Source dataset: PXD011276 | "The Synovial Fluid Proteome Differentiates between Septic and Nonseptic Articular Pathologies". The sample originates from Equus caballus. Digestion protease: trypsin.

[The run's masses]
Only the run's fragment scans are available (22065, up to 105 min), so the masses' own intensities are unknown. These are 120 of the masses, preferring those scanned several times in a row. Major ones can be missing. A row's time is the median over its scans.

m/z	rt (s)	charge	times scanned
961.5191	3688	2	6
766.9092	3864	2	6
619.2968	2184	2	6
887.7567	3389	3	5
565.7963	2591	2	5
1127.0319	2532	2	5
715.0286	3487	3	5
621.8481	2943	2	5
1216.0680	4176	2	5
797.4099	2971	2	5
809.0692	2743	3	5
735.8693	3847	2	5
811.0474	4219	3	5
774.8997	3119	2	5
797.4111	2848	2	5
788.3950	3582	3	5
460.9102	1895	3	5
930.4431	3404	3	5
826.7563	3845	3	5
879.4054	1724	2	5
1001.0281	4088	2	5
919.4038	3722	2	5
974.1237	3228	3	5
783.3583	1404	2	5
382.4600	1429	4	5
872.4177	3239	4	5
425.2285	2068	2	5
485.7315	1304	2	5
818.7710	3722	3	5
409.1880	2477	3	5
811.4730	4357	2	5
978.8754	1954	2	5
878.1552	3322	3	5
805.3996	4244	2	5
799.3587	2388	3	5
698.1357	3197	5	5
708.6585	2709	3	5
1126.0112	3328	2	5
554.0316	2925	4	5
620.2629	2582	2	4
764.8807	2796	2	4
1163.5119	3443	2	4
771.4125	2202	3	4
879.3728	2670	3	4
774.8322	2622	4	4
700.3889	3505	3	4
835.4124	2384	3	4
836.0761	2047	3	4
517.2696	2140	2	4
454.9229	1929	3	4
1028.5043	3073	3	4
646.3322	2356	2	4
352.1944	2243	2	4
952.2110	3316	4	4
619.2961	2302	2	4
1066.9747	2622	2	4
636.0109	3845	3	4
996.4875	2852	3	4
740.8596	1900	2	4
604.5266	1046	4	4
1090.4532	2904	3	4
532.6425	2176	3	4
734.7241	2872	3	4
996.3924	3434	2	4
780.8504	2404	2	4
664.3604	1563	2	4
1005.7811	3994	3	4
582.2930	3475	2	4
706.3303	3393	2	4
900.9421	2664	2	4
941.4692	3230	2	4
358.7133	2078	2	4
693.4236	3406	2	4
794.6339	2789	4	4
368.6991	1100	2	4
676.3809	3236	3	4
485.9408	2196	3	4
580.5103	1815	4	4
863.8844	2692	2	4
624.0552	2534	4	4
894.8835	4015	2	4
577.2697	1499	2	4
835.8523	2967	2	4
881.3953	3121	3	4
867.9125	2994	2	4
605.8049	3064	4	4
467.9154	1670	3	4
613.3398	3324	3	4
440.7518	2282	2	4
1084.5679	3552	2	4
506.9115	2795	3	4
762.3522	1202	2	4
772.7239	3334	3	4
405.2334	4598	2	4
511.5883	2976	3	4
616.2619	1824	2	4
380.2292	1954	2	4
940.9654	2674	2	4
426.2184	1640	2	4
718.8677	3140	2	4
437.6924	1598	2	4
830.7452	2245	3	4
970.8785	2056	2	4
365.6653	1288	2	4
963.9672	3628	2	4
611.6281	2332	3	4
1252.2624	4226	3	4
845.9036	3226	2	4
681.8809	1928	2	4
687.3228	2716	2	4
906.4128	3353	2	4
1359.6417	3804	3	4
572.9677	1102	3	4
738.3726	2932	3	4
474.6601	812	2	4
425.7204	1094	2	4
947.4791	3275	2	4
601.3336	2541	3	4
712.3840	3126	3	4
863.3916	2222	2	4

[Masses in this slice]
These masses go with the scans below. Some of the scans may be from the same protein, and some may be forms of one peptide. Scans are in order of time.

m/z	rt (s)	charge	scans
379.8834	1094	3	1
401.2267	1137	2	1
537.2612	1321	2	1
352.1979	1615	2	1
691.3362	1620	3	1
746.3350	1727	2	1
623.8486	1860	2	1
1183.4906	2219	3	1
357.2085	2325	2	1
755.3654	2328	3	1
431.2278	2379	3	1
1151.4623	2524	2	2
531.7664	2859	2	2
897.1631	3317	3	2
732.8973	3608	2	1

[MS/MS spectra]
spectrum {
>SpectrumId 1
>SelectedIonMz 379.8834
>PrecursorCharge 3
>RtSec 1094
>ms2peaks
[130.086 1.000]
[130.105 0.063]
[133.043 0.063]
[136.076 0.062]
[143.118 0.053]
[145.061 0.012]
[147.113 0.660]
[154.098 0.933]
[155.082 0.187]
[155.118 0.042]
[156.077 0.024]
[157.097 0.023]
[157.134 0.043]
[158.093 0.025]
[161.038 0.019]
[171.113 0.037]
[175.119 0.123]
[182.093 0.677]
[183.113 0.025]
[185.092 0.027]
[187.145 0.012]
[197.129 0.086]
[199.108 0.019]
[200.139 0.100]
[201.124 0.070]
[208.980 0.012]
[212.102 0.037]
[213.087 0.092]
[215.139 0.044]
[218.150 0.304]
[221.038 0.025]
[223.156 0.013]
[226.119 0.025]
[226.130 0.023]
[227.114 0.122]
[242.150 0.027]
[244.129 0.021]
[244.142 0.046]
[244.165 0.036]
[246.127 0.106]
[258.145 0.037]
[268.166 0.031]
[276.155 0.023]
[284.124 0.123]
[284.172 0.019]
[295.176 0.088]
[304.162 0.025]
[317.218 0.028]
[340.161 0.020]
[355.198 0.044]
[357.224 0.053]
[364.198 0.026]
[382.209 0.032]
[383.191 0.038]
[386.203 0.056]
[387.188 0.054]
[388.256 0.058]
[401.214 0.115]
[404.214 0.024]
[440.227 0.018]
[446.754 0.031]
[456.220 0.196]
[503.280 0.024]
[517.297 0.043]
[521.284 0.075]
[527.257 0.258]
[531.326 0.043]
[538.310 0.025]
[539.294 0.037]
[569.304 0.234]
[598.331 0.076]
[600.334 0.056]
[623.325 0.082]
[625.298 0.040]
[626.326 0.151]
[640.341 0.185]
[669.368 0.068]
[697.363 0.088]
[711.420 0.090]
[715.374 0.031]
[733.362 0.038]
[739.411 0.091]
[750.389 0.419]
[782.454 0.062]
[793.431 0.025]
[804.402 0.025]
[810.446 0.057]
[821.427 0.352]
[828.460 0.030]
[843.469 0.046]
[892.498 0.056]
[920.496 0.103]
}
Marked peaks: 147.113 [y1], 218.150 [y2], 317.218 [y3], 388.256 [y4], 503.280 [y5], 600.334 [y6], 382.209 [b4], 538.310 [b5], 750.389 [b7], 821.427 [b8], 920.496 [b9], 130.086 [y1-NH3], 200.139 [y2-H2O], 201.124 [y2-NH3], 739.411 [y7-NH3], 182.093 [b2-H2O], 295.176 [b3-H2O], 364.198 [b4-H2O], 521.284 [b5-NH3], 733.362 [b7-NH3], 804.402 [b8-NH3], 793.431 [a8], 892.498 [a9], 143.118 [internal AV-CO], 155.118 [internal IS[Dehydrated]-CO], 171.113 [internal AV], 183.113 [internal IS[Dehydrated]], 185.092 [internal PD-CO], 213.087 [internal PD], 226.130 [internal S[Dehydrated]R], 242.150 [internal AVA], 284.124 [internal PDA], 383.191 [internal PDAV], 440.227 [internal RPDA]
Likeliest peptide: QAIS[Dehydrated]RPDAVAK
Certainty: uncertain, 40%
Lower-ranked matches: none of these [uncertain, 60%]
Protein: Ig mu chain C region (IGHM, A0A3Q2H908), if the peptide is right

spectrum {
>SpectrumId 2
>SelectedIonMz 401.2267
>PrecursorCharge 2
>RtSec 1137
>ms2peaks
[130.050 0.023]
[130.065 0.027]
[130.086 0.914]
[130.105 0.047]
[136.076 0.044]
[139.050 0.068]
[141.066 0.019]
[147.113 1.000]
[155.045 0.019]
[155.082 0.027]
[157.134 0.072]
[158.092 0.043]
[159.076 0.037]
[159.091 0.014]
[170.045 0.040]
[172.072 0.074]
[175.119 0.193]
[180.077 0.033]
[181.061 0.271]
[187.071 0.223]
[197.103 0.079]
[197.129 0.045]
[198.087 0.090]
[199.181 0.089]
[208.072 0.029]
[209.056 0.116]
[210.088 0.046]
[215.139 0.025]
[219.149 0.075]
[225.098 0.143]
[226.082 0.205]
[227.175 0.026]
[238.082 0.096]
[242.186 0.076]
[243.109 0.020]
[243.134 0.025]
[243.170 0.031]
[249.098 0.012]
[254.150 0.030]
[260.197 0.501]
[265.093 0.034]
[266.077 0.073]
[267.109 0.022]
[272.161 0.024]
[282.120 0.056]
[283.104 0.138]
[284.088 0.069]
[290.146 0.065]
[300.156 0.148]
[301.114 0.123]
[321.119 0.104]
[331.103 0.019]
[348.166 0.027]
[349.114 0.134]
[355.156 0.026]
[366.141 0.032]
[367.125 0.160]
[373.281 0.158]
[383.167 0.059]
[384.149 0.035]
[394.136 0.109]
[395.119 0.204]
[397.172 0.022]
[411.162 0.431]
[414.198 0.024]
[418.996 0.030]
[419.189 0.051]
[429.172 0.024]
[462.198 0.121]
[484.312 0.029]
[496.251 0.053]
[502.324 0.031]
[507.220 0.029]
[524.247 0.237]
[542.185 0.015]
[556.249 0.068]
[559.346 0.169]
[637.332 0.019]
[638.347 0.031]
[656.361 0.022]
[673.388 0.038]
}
Marked peaks: 147.113 [y1], 260.197 [y2], 373.281 [y3], 502.324 [y4], 559.346 [y5], 673.388 [y6], 243.109 [b2], 429.172 [b4], 130.086 [y1-NH3], 242.186 [y2-H2O], 243.170 [y2-NH3], 484.312 [y4-H2O], 656.361 [y6-NH3], 225.098 [b2-H2O], 226.082 [b2-NH3], 282.120 [b3-H2O], 283.104 [b3-NH3], 411.162 [b4-H2O], 524.247 [b5-H2O], 637.332 [b6-H2O], 159.076 [internal GE-CO], 172.072 [internal NG], 187.071 [internal GE], 199.181 [internal IL-CO], 215.139 [internal EI-CO], 227.175 [internal IL], 243.134 [internal EI], 300.156 [internal GEI], 301.114 [internal NGE], 414.198 [internal NGEI]
Likeliest peptide: QNGEILK
Certainty: secure, 99%
Protein: Ig mu chain C region (IGHM, A0A3Q2H908)

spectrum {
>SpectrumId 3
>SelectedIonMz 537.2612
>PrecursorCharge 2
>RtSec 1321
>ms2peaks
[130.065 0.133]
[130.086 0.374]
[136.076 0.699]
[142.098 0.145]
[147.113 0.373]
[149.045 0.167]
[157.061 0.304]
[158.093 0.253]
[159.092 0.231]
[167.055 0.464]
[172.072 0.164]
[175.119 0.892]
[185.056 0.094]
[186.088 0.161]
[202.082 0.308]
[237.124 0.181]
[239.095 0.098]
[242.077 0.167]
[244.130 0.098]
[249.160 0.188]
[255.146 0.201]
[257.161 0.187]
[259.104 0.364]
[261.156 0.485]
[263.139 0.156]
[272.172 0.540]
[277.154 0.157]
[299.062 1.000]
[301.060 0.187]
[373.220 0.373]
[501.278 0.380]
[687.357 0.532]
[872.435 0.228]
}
Marked peaks: 175.119 [y1], 272.172 [y2], 373.220 [y3], 501.278 [y4], 687.357 [y5], 872.435 [y7], 202.082 [b2], 259.104 [b3], 158.093 [y1-NH3], 255.146 [y2-NH3], 185.056 [b2-NH3], 242.077 [b3-NH3], 172.072 [internal NG], 186.088 [internal GQ], 159.092 [Imm-W]
Likeliest peptide: SNGQWQTPR
Certainty: secure, 99%
Protein: C3/C5 convertase (C2, A0A3Q2HC43)

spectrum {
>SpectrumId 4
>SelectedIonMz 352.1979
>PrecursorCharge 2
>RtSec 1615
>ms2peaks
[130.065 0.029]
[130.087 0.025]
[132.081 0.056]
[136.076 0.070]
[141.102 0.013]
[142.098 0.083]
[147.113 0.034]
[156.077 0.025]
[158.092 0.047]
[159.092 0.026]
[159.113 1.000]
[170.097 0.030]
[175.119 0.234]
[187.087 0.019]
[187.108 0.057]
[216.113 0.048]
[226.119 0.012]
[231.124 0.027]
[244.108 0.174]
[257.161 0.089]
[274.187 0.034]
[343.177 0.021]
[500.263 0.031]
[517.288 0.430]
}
Marked peaks: -
Likeliest peptide: unassigned

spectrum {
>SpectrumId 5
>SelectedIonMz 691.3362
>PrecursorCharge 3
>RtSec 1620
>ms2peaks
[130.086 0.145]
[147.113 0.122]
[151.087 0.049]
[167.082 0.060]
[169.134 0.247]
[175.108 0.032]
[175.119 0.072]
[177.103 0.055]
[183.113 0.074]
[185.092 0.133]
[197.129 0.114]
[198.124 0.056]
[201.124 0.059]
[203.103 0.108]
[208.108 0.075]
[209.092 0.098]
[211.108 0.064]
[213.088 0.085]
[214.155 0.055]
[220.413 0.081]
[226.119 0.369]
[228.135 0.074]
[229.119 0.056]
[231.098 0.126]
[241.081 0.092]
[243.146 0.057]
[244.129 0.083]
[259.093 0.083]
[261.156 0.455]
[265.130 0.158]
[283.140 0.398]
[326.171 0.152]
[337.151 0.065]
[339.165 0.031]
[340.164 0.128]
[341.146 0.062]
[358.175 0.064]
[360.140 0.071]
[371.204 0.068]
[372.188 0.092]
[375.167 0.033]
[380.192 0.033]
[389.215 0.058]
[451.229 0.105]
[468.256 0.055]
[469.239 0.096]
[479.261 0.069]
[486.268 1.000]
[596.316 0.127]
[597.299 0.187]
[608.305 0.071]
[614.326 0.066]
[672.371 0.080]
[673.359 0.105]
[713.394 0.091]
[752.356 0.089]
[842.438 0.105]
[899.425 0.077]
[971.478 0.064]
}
Marked peaks: 147.113 [y1], 261.156 [y2], 389.215 [y3], 486.268 [y4], 614.326 [y5], 713.394 [y6], 842.438 [y7], 971.478 [y8], 283.140 [b3], 380.192 [b4], 479.261 [b5], 608.305 [b6], 752.356 [b8], 899.425 [b9], 130.086 [y1-NH3], 243.146 [y2-H2O], 244.129 [y2-NH3], 371.204 [y3-H2O], 372.188 [y3-NH3], 468.256 [y4-H2O], 469.239 [y4-NH3], 597.299 [y5-NH3], 265.130 [b3-H2O], 339.165 [b7-H2O++], 169.134 [internal PV-CO], 175.108 [internal TT-CO], 185.092 [internal TT-H2O], 197.129 [internal PV], 198.124 [internal QP-CO], 201.124 [internal VE-CO], 203.103 [internal TT], 211.108 [internal VE-H2O], 213.088 [internal TE-H2O], 226.119 [internal QP], 228.135 [internal VQ], 229.119 [internal VE], 231.098 [internal TE], 241.081 [internal EE-H2O], 259.093 [internal EE], 326.171 [internal PVE], 340.164 [internal PQN], 360.140 [internal TEE]
Likeliest peptide: D[Dehydrated]GKPVESGFTTEEVQPQNK
Certainty: favoured, 80%
Lower-ranked matches: none of these [outside chance, 20%]
Protein: Ig mu chain C region (IGHM, A0A3Q2H908), if the peptide is right

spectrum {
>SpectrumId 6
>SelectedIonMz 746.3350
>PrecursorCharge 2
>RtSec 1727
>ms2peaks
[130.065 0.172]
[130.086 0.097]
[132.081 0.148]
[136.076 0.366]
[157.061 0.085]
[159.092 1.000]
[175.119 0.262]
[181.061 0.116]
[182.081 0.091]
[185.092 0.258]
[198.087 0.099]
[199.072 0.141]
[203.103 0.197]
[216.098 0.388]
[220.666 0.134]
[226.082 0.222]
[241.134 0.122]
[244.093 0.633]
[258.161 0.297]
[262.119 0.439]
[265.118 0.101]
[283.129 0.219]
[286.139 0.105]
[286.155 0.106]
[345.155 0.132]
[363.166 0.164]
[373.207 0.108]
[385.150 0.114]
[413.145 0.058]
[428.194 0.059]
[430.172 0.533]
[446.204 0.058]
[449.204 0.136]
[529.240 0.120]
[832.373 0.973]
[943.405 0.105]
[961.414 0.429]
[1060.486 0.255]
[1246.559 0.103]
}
Marked peaks: 175.119 [y1], 832.373 [y8], 961.414 [y9], 1060.486 [y10], 1246.559 [y11], 244.093 [b2], 430.172 [b3], 529.240 [b4], 943.405 [y9-H2O], 226.082 [b2-H2O], 413.145 [b3-NH3], 216.098 [a2], 258.161 [internal WV-CO], 286.155 [internal WV], 159.092 [Imm-W]
Likeliest peptide: NEWVEPAQC[Carbamidomethyl]GGSR with an M+2 precursor
Certainty: probable, 90%
Protein: ADAM metallopeptidase with thrombospondin type 1 motif 13 (ADAMTS13, A0A9L0SAN3)

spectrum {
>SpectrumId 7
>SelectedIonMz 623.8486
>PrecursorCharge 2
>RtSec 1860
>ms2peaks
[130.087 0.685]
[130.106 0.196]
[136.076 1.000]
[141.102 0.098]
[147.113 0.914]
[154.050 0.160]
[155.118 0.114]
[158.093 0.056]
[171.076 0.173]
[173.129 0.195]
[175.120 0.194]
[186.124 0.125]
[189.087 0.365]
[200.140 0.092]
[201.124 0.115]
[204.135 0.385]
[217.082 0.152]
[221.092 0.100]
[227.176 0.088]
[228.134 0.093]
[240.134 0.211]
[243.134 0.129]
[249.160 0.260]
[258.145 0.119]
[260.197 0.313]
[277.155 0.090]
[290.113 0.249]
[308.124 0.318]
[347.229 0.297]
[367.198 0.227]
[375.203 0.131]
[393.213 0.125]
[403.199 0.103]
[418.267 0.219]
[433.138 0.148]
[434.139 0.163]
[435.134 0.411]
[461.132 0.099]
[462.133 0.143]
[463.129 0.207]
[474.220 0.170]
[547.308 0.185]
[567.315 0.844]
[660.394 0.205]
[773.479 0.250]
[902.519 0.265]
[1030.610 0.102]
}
Marked peaks: 147.113 [y1], 260.197 [y2], 347.229 [y3], 418.267 [y4], 547.308 [y5], 660.394 [y6], 773.479 [y7], 902.519 [y8], 1030.610 [y9], 217.082 [b2], 474.220 [b4], 130.087 [y1-NH3], 189.087 [a2]
Likeliest peptide: SEKELLEASLK
Certainty: secure, 99%
Protein: Carboxylic ester hydrolase (LOC100050685, A0A9L0SFT5)

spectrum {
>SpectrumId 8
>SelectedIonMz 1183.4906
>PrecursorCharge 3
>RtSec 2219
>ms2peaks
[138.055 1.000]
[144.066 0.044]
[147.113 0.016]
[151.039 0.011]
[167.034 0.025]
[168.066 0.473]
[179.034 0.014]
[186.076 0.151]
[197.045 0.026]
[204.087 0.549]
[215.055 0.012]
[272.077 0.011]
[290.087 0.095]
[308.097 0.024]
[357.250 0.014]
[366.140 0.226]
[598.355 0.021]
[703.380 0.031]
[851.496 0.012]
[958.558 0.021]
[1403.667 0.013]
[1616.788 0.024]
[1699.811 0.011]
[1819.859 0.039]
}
Marked peaks: 147.113 [y1], 357.250 [y3], 851.496 [y8], 1403.667 [y13], 138.055 [ox HexNAc fragment], 144.066 [ox HexNAc fragment], 168.066 [ox HexNAc-2H2O], 186.076 [ox HexNAc-H2O], 204.087 [ox HexNAc], 290.087 [ox NeuGc-H2O], 308.097 [ox NeuGc], 366.140 [ox HexHexNAc], 1616.788 [Y0], 1819.859 [Y1]
Likeliest peptide: N[Glycan:HexNAc4Hex5NeuGc1]VSSMC[Carbamidomethyl]SPNSPVPIK with an M+2 precursor
Certainty: probable, 90%
Protein: Ig mu chain C region (IGHM, A0A3Q2H908)

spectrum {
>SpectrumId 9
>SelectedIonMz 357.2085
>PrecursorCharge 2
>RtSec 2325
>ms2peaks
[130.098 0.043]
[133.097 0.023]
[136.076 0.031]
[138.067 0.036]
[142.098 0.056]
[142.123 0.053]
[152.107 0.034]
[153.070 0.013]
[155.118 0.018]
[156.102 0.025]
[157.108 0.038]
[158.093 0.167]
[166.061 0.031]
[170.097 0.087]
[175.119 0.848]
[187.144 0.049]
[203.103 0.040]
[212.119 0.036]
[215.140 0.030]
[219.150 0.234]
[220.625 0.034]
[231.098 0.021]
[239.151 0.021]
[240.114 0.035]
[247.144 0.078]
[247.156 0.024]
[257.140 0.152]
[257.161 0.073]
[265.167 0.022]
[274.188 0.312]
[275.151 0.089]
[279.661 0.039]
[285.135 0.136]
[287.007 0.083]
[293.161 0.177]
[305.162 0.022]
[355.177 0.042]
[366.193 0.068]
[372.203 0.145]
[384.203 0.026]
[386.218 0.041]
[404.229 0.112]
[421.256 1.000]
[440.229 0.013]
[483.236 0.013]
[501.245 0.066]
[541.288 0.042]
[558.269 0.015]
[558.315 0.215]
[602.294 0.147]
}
Marked peaks: -
Likeliest peptide: unknown

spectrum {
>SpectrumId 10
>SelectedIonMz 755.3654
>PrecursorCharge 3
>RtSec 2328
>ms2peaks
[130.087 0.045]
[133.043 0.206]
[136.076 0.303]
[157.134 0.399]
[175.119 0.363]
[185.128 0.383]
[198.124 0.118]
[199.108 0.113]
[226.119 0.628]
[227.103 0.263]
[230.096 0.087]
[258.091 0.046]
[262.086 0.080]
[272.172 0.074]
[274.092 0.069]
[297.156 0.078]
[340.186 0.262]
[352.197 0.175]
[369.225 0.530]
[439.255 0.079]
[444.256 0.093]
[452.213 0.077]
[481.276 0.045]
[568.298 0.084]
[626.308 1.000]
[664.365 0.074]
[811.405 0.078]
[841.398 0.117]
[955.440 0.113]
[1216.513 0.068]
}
Marked peaks: 175.119 [y1], 272.172 [y2], 369.225 [y3], 626.308 [y5], 841.398 [y7], 955.440 [y8], 1216.513 [y10], 185.128 [b2], 481.276 [b5], 352.197 [y3-NH3], 157.134 [a2], 198.124 [internal PQ-CO], 199.108 [internal PE-CO], 226.119 [internal PQ], 227.103 [internal PE], 230.096 [internal PC[Carbamidomethyl]-CO], 258.091 [internal PC[Carbamidomethyl]], 262.086 [internal TC[Carbamidomethyl]], 297.156 [internal APQ], 340.186 [internal PEL], 439.255 [internal PELV], 452.213 [internal PQPE], 568.298 [internal PELVE], 664.365 [internal PQPELV], 133.043 [Imm-C(cam)]
Likeliest peptide: ALAPQPELVETC[Carbamidomethyl]NSQPC[Carbamidomethyl]PPR
Certainty: probable, 90%
Protein: ADAM metallopeptidase with thrombospondin type 1 motif 13 (ADAMTS13, A0A9L0SAN3)

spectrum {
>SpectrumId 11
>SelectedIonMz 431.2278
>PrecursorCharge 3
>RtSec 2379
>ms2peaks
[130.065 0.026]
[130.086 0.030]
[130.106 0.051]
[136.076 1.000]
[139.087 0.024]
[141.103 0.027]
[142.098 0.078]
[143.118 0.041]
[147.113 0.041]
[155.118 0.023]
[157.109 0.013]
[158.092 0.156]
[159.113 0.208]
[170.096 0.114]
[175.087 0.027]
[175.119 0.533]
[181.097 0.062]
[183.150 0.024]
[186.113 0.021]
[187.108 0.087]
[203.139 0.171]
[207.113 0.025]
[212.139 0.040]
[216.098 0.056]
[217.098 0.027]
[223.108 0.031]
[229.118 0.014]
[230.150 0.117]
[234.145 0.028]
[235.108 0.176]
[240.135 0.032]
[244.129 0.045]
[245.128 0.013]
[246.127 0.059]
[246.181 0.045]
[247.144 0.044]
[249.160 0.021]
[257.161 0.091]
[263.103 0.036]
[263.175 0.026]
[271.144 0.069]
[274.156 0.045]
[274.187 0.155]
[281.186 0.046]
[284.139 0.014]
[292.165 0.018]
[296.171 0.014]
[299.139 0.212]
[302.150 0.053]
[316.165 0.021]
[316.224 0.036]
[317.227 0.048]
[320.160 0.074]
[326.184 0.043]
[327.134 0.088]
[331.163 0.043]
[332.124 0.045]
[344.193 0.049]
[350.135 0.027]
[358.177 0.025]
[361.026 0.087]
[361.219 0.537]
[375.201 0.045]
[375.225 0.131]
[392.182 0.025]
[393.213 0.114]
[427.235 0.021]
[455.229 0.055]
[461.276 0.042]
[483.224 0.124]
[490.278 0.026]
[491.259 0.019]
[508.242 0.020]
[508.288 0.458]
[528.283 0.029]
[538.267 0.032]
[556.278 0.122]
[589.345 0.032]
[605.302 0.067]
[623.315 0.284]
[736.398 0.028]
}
Marked peaks: 175.119 [y1], 274.187 [y2], 361.219 [y3], 508.288 [y4], 623.315 [y5], 736.398 [y6], 230.150 [b2], 393.213 [b3], 556.278 [b4], 157.109 [y1-H2O], 158.092 [y1-NH3], 257.161 [y2-NH3], 344.193 [y3-NH3], 490.278 [y4-H2O], 491.259 [y4-NH3], 605.302 [y5-H2O], 212.139 [b2-H2O], 375.201 [b3-H2O], 538.267 [b4-H2O], 528.283 [a4], 159.113 [internal SV-CO], 187.108 [internal SV], 207.113 [internal FS-CO], 217.098 [internal FS-H2O], 229.118 [internal LD], 235.108 [internal FS], 263.103 [internal DF], 292.165 [internal KY], 299.139 [internal YY-CO], 327.134 [internal YY], 332.124 [internal DFS-H2O], 350.135 [internal DFS], 392.182 [internal YLD], 455.229 [internal KYY], 136.076 [Imm-Y]
Likeliest peptide: TKYYLDFSVR
Certainty: secure, 99%
Protein: Histidine-rich glycoprotein (hrg, A0A915VF08)

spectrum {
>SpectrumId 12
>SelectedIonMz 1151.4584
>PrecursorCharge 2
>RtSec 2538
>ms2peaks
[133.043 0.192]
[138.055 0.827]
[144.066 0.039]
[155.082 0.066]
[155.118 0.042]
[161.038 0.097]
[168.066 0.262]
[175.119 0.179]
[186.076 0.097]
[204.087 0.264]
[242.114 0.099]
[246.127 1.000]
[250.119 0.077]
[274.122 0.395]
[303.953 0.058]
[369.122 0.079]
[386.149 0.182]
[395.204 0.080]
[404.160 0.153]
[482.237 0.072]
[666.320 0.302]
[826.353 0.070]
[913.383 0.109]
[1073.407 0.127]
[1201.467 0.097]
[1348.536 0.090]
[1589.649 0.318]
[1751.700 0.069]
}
Marked peaks: -
Likeliest peptide: unidentified

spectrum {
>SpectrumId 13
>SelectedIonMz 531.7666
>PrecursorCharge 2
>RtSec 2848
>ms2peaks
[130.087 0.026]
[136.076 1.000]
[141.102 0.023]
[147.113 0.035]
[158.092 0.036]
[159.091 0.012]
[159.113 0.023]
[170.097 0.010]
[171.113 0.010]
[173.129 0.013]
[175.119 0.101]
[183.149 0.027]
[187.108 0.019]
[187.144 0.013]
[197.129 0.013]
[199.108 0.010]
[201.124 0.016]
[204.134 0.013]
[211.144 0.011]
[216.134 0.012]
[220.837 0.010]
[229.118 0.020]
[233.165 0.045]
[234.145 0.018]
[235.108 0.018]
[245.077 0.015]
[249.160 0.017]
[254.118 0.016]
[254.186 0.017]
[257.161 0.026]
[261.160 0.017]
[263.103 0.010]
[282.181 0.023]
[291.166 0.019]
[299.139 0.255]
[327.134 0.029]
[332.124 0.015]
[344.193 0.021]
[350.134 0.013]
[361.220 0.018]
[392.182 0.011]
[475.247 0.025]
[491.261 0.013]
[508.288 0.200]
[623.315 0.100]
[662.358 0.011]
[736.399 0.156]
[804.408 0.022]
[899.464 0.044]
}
Compared with scan 11, the neutral mass is about 229.14 Da lighter. Shared peaks include that scan's y1, y3, y4, y5 and y6. Moved by the same mass: scan 11's b4 to 327.134 (b2 here).
Marked peaks: 175.119 [y1], 361.220 [y3], 508.288 [y4], 623.315 [y5], 736.399 [y6], 899.464 [y7], 327.134 [b2], 158.092 [y1-NH3], 257.161 [y2-NH3], 344.193 [y3-NH3], 491.261 [y4-NH3], 299.139 [a2], 159.113 [internal SV-CO], 187.108 [internal SV], 201.124 [internal LD-CO], 229.118 [internal LD], 235.108 [internal FS], 263.103 [internal DF], 332.124 [internal DFS-H2O], 350.134 [internal DFS], 392.182 [internal YLD], 136.076 [Imm-Y]
Likeliest peptide: YYLDFSVR
Certainty: secure, 99%
Protein: Histidine-rich glycoprotein (hrg, A0A915VF08)

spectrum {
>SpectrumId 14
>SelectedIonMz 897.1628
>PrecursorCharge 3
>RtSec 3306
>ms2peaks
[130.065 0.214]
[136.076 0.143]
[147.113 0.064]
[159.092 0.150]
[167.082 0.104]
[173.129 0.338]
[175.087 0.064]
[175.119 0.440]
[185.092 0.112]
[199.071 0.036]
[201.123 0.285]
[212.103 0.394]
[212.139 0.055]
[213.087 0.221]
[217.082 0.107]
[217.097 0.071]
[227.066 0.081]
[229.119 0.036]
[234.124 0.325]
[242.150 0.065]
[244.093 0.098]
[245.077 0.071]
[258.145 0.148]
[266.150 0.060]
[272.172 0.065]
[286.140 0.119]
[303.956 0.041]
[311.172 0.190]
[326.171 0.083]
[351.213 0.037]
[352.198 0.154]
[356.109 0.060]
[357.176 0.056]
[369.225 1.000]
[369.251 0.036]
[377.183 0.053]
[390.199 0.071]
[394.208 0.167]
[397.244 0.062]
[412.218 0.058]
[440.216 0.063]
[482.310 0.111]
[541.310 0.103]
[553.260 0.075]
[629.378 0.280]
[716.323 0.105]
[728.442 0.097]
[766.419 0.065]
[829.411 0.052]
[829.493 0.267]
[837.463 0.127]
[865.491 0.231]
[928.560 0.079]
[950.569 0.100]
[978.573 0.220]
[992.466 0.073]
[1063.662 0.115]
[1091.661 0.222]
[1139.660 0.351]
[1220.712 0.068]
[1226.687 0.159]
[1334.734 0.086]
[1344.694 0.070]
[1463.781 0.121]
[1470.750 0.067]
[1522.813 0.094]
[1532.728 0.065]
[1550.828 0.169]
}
Marked peaks: 175.119 [y1], 272.172 [y2], 369.225 [y3], 482.310 [y4], 629.378 [y5], 728.442 [y6], 829.493 [y7], 928.560 [y8], 1139.660 [y10], 1226.687 [y11], 1470.750 [y13], 286.140 [b2], 541.310 [b4], 766.419 [b6], 865.491 [b7], 978.573 [b8], 1091.661 [b9], 1334.734 [b11], 1463.781 [b12], 1550.828 [b13], 351.213 [y3-H2O], 352.198 [y3-NH3], 311.172 [b5-NH3++], 258.145 [a2], 1063.662 [a9], 1522.813 [a13], 167.082 [internal SP-H2O], 173.129 [internal VT-CO], 185.092 [internal SP], 199.071 [internal ES-H2O], 201.123 [internal VT], 212.103 [internal PN], 217.082 [internal ES], 227.066 [internal DE-H2O], 229.119 [internal EV], 242.150 [internal IQ], 244.093 [internal QD], 245.077 [internal DE], 357.176 [internal IQD], 412.218 [internal PNVT]
Likeliest peptide: [Carbamidomethyl]-VEVRPQVLIQDESPNVTVFIPPR
Certainty: uncertain, 50%
Lower-ranked matches: VE[Carbamidomethyl]VRPQVLIQDESPNVTVFIPPR [outside chance, 15%]; none of these [outside chance, 35%]
These differ only in where the modification sits.
Protein: Ig mu chain C region (IGHM, A0A3Q2H908), if the peptide is right

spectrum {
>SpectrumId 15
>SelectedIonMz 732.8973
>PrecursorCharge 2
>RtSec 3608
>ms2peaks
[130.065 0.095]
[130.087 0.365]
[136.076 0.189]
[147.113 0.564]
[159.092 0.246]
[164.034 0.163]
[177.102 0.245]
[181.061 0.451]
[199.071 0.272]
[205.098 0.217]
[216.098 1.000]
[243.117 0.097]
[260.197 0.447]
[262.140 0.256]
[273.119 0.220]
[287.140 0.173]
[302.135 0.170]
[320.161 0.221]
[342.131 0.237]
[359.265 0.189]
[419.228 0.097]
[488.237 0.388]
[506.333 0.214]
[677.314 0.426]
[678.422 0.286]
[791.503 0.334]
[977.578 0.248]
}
Marked peaks: 147.113 [y1], 260.197 [y2], 359.265 [y3], 506.333 [y4], 678.422 [y6], 791.503 [y7], 977.578 [y8], 216.098 [b2], 273.119 [b3], 130.087 [y1-NH3], 199.071 [b2-NH3], 320.161 [internal TAF], 419.228 [internal TAFV], 159.092 [Imm-W]
Likeliest peptide: SQGNTWLTAFVLK
Certainty: secure, 99%
Protein: Pregnancy zone protein (LOC100061763, F6REX3)

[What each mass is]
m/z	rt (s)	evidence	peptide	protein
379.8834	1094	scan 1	QAIS[Dehydrated]RPDAVAK (only a guess)	IGHM, if the peptide is right
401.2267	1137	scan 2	QNGEILK	IGHM
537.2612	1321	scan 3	SNGQWQTPR	C3/C5 convertase (A0A3Q2HC43)
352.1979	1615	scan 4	unassigned	-
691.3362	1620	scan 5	D[Dehydrated]GKPVESGFTTEEVQPQNK (uncertain)	IGHM, if the peptide is right
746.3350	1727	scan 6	NEWVEPAQC[Carbamidomethyl]GGSR with an M+2 precursor	ADAMTS13
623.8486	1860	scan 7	SEKELLEASLK	Carboxylic ester hydrolase (A0A9L0SFT5)
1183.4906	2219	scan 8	N[Glycan:HexNAc4Hex5NeuGc1]VSSMC[Carbamidomethyl]SPNSPVPIK with an M+2 precursor	IGHM
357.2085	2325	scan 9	unassigned	-
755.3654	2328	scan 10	ALAPQPELVETC[Carbamidomethyl]NSQPC[Carbamidomethyl]PPR	ADAMTS13
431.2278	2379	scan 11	TKYYLDFSVR	hrg
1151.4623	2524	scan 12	unassigned	-
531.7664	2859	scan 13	YYLDFSVR	hrg
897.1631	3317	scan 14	[Carbamidomethyl]-VEVRPQVLIQDESPNVTVFIPPR (uncertain)	IGHM, if the peptide is right
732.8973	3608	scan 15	SQGNTWLTAFVLK	Pregnancy zone protein (F6REX3)

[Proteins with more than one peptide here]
- Scans 2 and 8: 2 peptides of Ig mu chain C region (IGHM, A0A3Q2H908). These scans cover residues 336-350 and 389-395 of its 601 residues. Scans 1, 5 and 14 may belong here too.
- Scans 6 and 10: 2 peptides of ADAM metallopeptidase with thrombospondin type 1 motif 13 (ADAMTS13, A0A9L0SAN3). These scans cover residues 852-864 and 923-942 of its 1610 residues.
- Scans 11 and 13: 2 peptides of Histidine-rich glycoprotein (hrg, A0A915VF08). These scans cover residues 195-204 of its 509 residues.